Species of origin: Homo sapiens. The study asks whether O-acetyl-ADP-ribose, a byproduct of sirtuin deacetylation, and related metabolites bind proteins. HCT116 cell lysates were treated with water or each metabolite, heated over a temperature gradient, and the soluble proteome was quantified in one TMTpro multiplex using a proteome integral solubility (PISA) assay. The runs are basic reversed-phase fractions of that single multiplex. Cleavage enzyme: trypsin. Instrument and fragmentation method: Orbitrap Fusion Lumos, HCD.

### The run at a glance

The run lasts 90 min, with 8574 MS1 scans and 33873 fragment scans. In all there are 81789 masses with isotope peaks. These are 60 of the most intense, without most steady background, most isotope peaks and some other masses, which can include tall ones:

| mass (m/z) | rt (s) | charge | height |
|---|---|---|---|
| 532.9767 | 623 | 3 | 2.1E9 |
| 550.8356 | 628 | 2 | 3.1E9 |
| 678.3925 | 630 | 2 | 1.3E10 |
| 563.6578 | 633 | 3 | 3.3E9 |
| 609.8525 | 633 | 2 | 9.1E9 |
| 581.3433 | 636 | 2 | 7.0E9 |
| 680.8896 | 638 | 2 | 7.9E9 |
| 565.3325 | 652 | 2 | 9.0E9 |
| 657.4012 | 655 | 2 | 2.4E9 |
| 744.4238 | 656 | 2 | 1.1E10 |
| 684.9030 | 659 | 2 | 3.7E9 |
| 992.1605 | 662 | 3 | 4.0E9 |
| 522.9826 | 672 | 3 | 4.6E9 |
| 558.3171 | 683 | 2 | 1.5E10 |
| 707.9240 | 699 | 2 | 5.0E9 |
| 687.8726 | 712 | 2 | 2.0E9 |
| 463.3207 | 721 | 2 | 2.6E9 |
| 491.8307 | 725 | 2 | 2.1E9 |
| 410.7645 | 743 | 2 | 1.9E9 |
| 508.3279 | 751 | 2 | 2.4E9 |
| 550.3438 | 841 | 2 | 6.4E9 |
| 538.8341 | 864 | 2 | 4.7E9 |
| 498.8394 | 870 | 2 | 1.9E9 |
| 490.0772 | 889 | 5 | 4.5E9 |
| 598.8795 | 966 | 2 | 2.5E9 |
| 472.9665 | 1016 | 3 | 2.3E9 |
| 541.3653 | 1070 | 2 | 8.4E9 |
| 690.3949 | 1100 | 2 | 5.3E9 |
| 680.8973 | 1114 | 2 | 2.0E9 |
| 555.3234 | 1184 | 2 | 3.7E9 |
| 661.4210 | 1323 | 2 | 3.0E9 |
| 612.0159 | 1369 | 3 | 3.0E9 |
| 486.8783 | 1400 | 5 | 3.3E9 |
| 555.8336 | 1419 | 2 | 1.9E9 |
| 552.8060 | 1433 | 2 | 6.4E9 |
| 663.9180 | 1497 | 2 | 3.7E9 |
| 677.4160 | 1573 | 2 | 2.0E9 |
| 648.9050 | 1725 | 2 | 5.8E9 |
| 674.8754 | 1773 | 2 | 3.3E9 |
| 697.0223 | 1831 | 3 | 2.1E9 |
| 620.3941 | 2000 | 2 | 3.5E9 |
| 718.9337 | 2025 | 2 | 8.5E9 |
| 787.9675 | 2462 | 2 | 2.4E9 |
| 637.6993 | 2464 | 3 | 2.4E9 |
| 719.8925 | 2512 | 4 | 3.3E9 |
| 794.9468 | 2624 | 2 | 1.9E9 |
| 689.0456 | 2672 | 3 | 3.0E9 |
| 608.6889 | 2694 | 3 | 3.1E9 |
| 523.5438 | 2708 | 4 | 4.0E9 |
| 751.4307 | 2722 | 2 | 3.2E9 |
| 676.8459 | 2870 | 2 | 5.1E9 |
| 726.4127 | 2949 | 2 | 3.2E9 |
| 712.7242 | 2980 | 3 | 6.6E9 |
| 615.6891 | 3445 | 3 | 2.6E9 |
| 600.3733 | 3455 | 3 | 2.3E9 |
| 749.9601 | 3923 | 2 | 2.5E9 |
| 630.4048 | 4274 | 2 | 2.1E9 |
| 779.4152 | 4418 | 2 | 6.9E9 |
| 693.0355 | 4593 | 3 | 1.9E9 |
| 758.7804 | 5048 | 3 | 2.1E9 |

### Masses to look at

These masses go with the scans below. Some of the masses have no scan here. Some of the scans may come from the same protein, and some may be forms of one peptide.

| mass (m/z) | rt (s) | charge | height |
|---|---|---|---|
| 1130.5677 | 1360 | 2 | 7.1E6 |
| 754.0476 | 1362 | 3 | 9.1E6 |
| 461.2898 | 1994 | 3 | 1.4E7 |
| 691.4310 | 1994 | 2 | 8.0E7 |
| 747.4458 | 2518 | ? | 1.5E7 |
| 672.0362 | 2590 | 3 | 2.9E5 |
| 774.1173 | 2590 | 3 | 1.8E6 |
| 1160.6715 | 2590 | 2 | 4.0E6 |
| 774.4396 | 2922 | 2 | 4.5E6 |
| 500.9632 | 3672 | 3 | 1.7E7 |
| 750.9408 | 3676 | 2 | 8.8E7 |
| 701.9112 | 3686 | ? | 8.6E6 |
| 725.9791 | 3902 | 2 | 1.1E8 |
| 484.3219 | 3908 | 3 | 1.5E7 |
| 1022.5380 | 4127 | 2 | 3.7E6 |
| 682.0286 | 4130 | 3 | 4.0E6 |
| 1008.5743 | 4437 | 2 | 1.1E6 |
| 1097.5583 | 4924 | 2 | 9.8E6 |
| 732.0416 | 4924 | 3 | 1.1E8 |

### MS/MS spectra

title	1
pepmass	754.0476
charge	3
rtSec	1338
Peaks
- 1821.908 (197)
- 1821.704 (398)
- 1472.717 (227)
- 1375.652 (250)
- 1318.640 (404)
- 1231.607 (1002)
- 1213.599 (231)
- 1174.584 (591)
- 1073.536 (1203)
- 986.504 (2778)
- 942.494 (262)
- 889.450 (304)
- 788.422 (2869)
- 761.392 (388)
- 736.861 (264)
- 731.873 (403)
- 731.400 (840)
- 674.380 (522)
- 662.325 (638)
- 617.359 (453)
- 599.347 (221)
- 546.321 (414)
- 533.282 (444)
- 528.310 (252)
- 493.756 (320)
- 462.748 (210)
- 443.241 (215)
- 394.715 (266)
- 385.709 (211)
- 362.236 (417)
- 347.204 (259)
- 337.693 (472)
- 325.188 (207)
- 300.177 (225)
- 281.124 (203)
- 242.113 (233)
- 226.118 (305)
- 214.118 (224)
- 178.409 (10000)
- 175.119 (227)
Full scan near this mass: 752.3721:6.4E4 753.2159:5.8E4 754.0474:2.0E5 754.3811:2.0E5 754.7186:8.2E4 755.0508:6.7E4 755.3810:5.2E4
Leading candidate: [TMTpro]-GPSAGGGPGSGTSPQVEWTAR 99%
From: Myosin-14 (MYH14, Q7Z406)
Annotation: {"175.119": "y1+", "226.118": "internal PQ", "242.113": "internal PGS", "325.188": "internal PQV", "347.204": "y3+", "362.236": "b1+", "493.756": "y8++", "528.310": "b3-H2O+", "533.282": "y4+", "546.321": "b3+", "599.347": "b4-H2O+", "617.359": "b4+", "662.325": "y5+", "674.380": "b5+", "731.400": "b6+", "736.861": "y14++", "761.392": "y6+", "788.422": "b7+", "889.450": "y7+", "942.494": "b9+", "986.504": "y8+", "1073.536": "y9+", "1174.584": "y10+", "1213.599": "y11-H2O+", "1231.607": "y11+", "1318.640": "y12+", "1375.652": "y13+", "1472.717": "y14+"}

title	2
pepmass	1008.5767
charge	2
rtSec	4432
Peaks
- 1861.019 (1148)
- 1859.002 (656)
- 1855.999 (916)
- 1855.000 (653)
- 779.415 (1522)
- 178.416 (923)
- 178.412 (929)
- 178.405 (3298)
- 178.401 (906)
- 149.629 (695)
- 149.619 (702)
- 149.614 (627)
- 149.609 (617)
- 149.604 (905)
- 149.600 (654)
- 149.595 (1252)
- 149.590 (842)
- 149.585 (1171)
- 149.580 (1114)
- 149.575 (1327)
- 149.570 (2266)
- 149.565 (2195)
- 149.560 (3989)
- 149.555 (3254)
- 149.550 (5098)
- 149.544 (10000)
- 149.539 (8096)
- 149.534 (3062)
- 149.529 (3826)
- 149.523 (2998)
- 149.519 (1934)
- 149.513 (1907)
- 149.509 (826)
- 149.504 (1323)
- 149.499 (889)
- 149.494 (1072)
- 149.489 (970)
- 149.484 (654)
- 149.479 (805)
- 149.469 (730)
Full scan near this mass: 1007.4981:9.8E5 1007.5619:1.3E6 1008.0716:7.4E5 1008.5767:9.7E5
Leading candidate: [TMTpro]-TVSVLEAEGVFEK[TMTpro] 60%; alternatively [TMTpro]-TVVSHPRYLELLER 15%; alternatively something unlisted 25%
From: CD109 antigen (CD109, Q6YHK3), if the peptide is right
Annotation for the first candidate: no ion series assigned

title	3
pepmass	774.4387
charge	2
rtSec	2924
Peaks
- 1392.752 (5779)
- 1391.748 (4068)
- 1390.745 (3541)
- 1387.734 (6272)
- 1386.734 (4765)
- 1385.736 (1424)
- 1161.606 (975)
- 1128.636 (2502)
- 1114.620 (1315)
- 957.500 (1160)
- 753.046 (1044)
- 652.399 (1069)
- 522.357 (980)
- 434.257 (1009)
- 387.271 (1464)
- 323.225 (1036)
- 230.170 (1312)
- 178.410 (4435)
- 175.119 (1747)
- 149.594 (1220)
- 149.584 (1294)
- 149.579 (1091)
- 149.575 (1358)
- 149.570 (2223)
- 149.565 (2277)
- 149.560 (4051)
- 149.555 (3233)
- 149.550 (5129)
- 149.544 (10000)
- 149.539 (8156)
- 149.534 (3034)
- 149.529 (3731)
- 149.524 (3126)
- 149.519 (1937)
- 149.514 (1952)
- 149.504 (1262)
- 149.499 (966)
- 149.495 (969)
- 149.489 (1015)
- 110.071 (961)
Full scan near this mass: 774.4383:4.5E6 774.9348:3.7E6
Leading candidate: [TMTpro]-ELQALSEQLGR 60%; alternatively something unlisted 40%
From: Ran-binding protein 10 (RANBP10, Q6VN20), if the peptide is right
Annotation: {"175.119": "y1+", "434.257": "b1+", "1114.620": "y10+"}

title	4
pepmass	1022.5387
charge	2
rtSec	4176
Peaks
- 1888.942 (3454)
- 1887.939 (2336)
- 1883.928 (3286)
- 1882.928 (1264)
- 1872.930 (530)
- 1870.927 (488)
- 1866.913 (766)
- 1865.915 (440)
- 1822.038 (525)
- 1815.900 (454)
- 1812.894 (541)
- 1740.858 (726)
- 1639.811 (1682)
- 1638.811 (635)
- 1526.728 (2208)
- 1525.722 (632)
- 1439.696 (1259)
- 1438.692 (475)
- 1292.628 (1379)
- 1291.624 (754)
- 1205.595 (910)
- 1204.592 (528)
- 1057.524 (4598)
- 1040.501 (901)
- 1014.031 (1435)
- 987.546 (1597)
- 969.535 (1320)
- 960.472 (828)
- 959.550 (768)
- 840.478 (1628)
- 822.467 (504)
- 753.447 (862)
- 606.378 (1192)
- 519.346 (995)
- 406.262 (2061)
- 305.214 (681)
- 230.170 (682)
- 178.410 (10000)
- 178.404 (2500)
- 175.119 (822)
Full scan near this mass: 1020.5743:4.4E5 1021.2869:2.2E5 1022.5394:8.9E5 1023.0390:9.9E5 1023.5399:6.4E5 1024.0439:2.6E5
Leading candidate: [TMTpro]-TLSFSFPPNTVTGSER 99%
From: CD109 antigen (CD109, Q6YHK3)
Annotation: {"175.119": "y1+", "305.214": "tag ion", "406.262": "b1+", "519.346": "b2+", "606.378": "b3+", "753.447": "b4+", "822.467": "b5-H2O+", "840.478": "b5+", "959.550": "a6+", "960.472": "y9+", "969.535": "b6-H2O+", "987.546": "b6+", "1014.031": "parent-NH3++", "1040.501": "y10-NH3+", "1057.524": "y10+", "1204.592": "y11+", "1291.624": "y12+", "1438.692": "y13+", "1525.722": "y14+", "1638.811": "y15+"}

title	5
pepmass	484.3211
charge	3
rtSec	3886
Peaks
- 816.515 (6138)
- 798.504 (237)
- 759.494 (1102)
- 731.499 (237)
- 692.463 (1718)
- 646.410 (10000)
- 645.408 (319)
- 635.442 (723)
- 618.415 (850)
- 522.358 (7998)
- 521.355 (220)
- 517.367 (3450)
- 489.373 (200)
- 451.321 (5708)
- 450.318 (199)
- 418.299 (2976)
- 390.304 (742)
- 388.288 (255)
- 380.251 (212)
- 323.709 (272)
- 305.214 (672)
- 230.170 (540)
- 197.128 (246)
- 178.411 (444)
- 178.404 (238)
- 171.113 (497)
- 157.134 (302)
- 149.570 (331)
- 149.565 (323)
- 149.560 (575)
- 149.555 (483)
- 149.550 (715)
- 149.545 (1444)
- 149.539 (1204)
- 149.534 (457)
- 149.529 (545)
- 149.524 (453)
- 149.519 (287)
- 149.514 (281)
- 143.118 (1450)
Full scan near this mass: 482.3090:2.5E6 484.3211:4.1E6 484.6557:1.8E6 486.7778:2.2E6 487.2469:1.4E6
Leading candidate: [TMTpro]-LVEIGLAK[TMTpro] 99%
From: Eukaryotic translation initiation factor 1 (EIF1, P41567)
Annotation: {"143.118": "internal IG-CO", "171.113": "internal IG", "305.214": "tag ion", "390.304": "a1+", "418.299": "b1+", "451.321": "y1+", "489.373": "a2+", "517.367": "b2+", "522.358": "y2+", "618.415": "a3+", "635.442": "y3+", "646.410": "b3+", "692.463": "y4+", "731.499": "a4+", "759.494": "b4+", "798.504": "b5-H2O+", "816.515": "b5+"}

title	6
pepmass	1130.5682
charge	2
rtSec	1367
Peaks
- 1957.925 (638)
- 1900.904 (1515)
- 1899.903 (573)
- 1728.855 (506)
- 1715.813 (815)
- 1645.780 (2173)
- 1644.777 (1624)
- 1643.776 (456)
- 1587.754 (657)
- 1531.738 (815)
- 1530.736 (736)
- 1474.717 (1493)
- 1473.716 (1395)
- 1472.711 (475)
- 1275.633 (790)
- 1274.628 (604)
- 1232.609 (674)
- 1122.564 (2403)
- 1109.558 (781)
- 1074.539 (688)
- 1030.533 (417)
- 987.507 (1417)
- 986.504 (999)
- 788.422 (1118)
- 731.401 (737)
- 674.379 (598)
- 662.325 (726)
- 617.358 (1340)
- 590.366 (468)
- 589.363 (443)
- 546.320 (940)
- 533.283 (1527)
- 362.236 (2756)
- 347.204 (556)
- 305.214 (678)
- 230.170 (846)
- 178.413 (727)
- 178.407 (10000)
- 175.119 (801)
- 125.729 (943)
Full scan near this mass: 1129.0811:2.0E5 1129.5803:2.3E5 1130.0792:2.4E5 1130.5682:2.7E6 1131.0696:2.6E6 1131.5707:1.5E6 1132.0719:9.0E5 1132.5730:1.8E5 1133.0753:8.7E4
Same neutral mass as scan 1, in a different charge state and at about the same time. Shared peaks include scan 1's b6+, b7+, y1+, y3+, y4+, y5+, y8+ and y14+.
Leading candidate: [TMTpro]-GPSAGGGPGSGTSPQVEWTAR 99%
From: Myosin-14 (MYH14, Q7Z406)
Annotation: {"175.119": "y1+", "305.214": "tag ion", "347.204": "y3+", "362.236": "b1+", "533.283": "y4+", "546.320": "b3+", "589.363": "a4+", "617.358": "b4+", "662.325": "y5+", "674.379": "b5+", "731.401": "b6+", "788.422": "b7+", "986.504": "y8+", "1274.628": "b13+", "1275.633": "b13+ 13C", "1472.711": "y14+", "1643.776": "y17+"}

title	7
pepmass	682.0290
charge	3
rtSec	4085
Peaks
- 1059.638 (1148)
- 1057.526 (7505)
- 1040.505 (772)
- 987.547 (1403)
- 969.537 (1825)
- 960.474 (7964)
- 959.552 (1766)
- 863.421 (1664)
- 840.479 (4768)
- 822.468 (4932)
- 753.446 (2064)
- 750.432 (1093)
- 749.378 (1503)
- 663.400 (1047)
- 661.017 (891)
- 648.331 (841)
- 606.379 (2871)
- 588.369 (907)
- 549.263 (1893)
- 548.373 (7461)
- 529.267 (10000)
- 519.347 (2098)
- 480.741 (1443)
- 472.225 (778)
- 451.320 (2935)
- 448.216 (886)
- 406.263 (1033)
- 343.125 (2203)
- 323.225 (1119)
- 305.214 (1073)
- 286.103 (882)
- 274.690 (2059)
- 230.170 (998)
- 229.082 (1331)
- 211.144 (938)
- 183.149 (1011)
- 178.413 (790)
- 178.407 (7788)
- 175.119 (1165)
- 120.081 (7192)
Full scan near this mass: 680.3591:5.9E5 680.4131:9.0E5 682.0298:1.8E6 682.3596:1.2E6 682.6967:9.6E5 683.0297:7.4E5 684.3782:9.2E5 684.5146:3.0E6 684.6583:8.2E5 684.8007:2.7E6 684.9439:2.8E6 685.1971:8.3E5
The same neutral mass as scan 4, in a different charge state, but 2 min earlier. Shared peaks include scan 4's b2+, b3+, b4+, b5+, b6+, y1+, y9+ and y10+.
Leading candidate: [TMTpro]-TLSFSFPPNTVTGSER 99%
From: CD109 antigen (CD109, Q6YHK3)
Annotation: {"120.081": "F immonium", "175.119": "y1+", "305.214": "tag ion", "406.263": "b1+", "448.216": "y4+", "472.225": "y9-NH3++", "480.741": "y9++", "519.347": "b2+", "529.267": "y10++", "549.263": "y5+", "588.369": "b3-H2O+", "606.379": "b3+", "648.331": "y6+", "749.378": "y7+", "753.446": "b4+", "822.468": "b5-H2O+", "840.479": "b5+", "863.421": "y8+", "959.552": "a6+", "960.474": "y9+", "969.537": "b6-H2O+", "987.547": "b6+", "1040.505": "y10-NH3+", "1057.526": "y10+"}

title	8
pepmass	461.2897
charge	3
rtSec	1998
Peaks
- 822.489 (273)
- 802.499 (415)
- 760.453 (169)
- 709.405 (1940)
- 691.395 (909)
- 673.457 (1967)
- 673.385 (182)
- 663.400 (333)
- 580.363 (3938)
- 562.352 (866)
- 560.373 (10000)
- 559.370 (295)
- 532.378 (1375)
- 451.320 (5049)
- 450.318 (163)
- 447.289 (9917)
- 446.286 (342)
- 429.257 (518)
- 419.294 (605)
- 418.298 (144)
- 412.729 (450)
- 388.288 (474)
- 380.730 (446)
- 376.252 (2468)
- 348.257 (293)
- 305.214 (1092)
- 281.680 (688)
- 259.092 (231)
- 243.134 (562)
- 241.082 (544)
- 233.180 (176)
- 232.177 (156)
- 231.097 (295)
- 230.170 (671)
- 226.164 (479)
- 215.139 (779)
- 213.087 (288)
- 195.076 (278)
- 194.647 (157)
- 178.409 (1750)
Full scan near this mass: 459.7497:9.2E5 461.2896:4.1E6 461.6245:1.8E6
Leading candidate: [TMTpro]-AAILEEK[TMTpro] 98%
From: Myosin-14 (MYH14, Q7Z406) (or a close relative)
Annotation: {"215.139": "internal LE-CO", "226.164": "y1++", "231.097": "internal EE-CO", "241.082": "internal EE-H2O", "243.134": "internal LE", "259.092": "internal EE", "281.680": "y2-H2O++", "305.214": "tag ion", "348.257": "a1+", "376.252": "b1+", "419.294": "a2+", "447.289": "b2+", "451.320": "y1+", "532.378": "a3+", "560.373": "b3+", "562.352": "y2-H2O+", "580.363": "y2+", "673.457": "b4+", "691.395": "y3-H2O+", "709.405": "y3+", "802.499": "b5+", "822.489": "y4+"}

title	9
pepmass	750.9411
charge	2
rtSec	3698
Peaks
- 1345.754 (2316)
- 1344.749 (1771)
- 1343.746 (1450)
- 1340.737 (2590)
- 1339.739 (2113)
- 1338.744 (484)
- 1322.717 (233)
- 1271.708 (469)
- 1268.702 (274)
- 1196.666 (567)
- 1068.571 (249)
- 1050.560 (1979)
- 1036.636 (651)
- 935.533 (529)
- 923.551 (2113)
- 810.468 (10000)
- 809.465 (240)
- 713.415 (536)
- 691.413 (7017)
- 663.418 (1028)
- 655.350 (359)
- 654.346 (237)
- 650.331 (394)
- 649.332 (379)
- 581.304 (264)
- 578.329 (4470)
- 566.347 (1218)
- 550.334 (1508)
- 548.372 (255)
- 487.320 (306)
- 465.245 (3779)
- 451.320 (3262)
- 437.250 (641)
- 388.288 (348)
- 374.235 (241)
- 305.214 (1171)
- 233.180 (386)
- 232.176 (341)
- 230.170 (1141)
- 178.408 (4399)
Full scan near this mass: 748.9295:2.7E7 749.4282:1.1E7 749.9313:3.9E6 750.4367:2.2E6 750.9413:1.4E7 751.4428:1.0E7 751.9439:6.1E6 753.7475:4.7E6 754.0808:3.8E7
Leading candidate: [TMTpro]-C[Carbamidomethyl]ILPFDK[TMTpro] 99%
From: SRA stem-loop-interacting RNA-binding protein, mitochondrial (SLIRP, Q9GZT3)
Annotation: {"305.214": "tag ion", "437.250": "a1+", "451.320": "y1+", "465.245": "b1+", "550.334": "a2+", "566.347": "y2+", "578.329": "b2+", "663.418": "a3+", "691.413": "b3+", "713.415": "y3+", "810.468": "y4+", "923.551": "y5+", "935.533": "b5+", "1036.636": "y6+", "1050.560": "b6+"}

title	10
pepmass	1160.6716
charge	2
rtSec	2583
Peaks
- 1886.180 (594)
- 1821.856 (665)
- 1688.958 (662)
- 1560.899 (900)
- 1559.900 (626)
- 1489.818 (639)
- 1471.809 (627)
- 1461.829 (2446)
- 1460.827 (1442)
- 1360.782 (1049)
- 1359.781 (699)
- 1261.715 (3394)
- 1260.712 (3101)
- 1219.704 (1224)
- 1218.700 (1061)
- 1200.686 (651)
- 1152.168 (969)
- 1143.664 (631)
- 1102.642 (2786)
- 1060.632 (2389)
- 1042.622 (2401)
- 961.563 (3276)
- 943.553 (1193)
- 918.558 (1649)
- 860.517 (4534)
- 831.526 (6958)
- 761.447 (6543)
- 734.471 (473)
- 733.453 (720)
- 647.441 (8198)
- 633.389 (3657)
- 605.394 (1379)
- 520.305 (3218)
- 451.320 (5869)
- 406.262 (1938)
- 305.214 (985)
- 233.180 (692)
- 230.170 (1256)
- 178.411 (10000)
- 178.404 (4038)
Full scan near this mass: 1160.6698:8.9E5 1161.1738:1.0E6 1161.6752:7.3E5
Leading candidate: [TMTpro]-TNIQVTVTGPSSPSPVK[TMTpro] 99%
From: CD109 antigen (CD109, Q6YHK3)
Annotation: {"305.214": "tag ion", "406.262": "b1+", "451.320": "y1+", "520.305": "b2+", "605.394": "a3+", "633.389": "b3+", "647.441": "y3+", "733.453": "a4+", "734.471": "y4+", "761.447": "b4+", "831.526": "y5+", "860.517": "b5+", "918.558": "y6+", "943.553": "b6-H2O+", "961.563": "b6+", "1042.622": "b7-H2O+", "1060.632": "b7+", "1102.642": "y8+", "1143.664": "b8-H2O+", "1152.168": "parent-NH3++", "1200.686": "b9-H2O+", "1218.700": "b9+", "1219.704": "b9+ 13C", "1260.712": "y10+", "1261.715": "y10+ 13C", "1359.781": "y11+", "1360.782": "y11+ 13C", "1460.827": "y12+", "1461.829": "a12+", "1471.809": "b12-H2O+", "1489.818": "b12+", "1559.900": "y13+", "1560.899": "y13+ 13C"}

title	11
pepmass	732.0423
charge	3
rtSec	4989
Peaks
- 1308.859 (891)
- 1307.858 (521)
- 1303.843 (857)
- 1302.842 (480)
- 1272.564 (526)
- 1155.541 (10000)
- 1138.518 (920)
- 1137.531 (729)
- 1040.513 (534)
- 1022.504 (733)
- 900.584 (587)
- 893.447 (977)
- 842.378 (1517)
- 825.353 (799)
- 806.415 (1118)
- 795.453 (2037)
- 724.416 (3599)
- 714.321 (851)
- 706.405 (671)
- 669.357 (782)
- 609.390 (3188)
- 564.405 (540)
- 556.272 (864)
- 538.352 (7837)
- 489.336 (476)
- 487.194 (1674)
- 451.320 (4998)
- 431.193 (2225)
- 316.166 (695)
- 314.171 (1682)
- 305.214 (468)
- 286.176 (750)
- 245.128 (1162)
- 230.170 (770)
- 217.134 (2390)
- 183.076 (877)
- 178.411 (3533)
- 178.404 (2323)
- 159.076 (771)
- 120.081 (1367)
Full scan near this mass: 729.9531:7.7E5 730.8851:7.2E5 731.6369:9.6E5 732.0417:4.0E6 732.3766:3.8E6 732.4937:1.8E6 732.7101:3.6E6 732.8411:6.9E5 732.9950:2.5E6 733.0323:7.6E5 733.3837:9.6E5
Leading candidate: [Acetyl]-SAIQNLHSFDPFADASK[TMTpro] 99%
From: Eukaryotic translation initiation factor 1 (EIF1, P41567)
Annotation: {"120.081": "F immonium", "159.076": "internal AS", "183.076": "b2-H2O+", "217.134": "internal PF-CO", "245.128": "internal PF", "286.176": "a3+", "305.214": "tag ion", "314.171": "b3+", "316.166": "internal PFA", "431.193": "internal DPFA", "451.320": "y1+", "487.194": "internal HSFD", "538.352": "y2+", "556.272": "b5+", "609.390": "y3+", "669.357": "b6+", "706.405": "y4-H2O+", "724.416": "y4+", "795.453": "y5+", "806.415": "b7+", "893.447": "b8+", "1022.504": "b9-H2O+", "1040.513": "b9+", "1137.531": "b10-H2O+", "1138.518": "b10-NH3+", "1155.541": "b10+"}

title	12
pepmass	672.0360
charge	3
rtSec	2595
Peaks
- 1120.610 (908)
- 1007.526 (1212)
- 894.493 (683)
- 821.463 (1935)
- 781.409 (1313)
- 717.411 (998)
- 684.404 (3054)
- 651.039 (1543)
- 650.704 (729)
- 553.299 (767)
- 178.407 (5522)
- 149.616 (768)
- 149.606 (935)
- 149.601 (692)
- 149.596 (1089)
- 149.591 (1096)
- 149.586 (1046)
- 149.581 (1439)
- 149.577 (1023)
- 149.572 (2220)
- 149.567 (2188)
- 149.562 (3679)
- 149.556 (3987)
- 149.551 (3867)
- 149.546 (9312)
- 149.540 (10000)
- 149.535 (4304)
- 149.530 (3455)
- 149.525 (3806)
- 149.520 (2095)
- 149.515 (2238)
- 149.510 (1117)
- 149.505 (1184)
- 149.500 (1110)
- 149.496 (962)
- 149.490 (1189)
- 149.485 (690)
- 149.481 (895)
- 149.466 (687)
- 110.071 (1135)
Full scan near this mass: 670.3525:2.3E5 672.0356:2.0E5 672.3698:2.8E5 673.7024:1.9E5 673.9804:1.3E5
Leading candidate: [TMTpro]-TM[Oxidation]VEIIADHPAELVR 90%
From: Runt-related transcription factor 2 (RUNX2, Q13950)
Annotation: {"110.071": "H immonium", "553.299": "b2+", "650.704": "parent-CH4SO+++", "651.039": "parent-CH4SO+++ 13C", "684.404": "y6+", "717.411": "b4-CH4SO+", "781.409": "b4+", "821.463": "y7+", "894.493": "b5+", "1007.526": "y9+", "1120.610": "y10+"}

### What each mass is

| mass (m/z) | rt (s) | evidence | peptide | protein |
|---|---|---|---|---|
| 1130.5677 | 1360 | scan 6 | [TMTpro]-GPSAGGGPGSGTSPQVEWTAR | MYH14 |
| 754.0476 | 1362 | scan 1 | [TMTpro]-GPSAGGGPGSGTSPQVEWTAR | MYH14 |
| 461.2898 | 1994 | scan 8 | [TMTpro]-AAILEEK[TMTpro] | MYH14 (or a close relative) |
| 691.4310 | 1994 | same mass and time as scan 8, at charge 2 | [TMTpro]-AAILEEK[TMTpro] | MYH14 (or a close relative) |
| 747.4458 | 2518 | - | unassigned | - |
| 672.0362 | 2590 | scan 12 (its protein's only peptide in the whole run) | [TMTpro]-TM[Oxidation]VEIIADHPAELVR | RUNX2 (rests on one peptide) |
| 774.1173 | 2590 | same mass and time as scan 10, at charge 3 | [TMTpro]-TNIQVTVTGPSSPSPVK[TMTpro] | CD109 |
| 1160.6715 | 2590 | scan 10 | [TMTpro]-TNIQVTVTGPSSPSPVK[TMTpro] | CD109 |
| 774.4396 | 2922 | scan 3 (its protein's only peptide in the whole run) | [TMTpro]-ELQALSEQLGR (uncertain) | RANBP10, if the peptide is right (rests on one peptide) |
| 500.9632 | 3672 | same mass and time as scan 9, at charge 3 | [TMTpro]-C[Carbamidomethyl]ILPFDK[TMTpro] | SLIRP |
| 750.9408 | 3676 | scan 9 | [TMTpro]-C[Carbamidomethyl]ILPFDK[TMTpro] | SLIRP |
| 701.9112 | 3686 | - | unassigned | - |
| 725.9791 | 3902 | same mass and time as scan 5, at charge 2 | [TMTpro]-LVEIGLAK[TMTpro] | EIF1 |
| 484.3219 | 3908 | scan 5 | [TMTpro]-LVEIGLAK[TMTpro] | EIF1 |
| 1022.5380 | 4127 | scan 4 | [TMTpro]-TLSFSFPPNTVTGSER | CD109 |
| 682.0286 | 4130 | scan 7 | [TMTpro]-TLSFSFPPNTVTGSER | CD109 |
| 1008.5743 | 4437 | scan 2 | [TMTpro]-TVSVLEAEGVFEK[TMTpro] (uncertain) | CD109, if the peptide is right |
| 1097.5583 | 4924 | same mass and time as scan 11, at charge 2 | [Acetyl]-SAIQNLHSFDPFADASK[TMTpro] | EIF1 |
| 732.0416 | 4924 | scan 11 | [Acetyl]-SAIQNLHSFDPFADASK[TMTpro] | EIF1 |

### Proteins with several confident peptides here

- Scans 1, 6 and 8: 2 peptides of Myosin-14 (MYH14, Q7Z406). These scans cover residues 33-53 and 1742-1748 of its 1995 residues. 1 of the peptides could also come from a close relative.
- Scans 4, 7 and 10: 2 peptides of CD109 antigen (CD109, Q6YHK3). These scans cover residues 879-894 and 1203-1219 of its 1445 residues. Scan 2 may belong here too.
- Scans 5 and 11: 2 peptides of Eukaryotic translation initiation factor 1 (EIF1, P41567). These scans cover residues 2-18 and 97-104 of its 113 residues.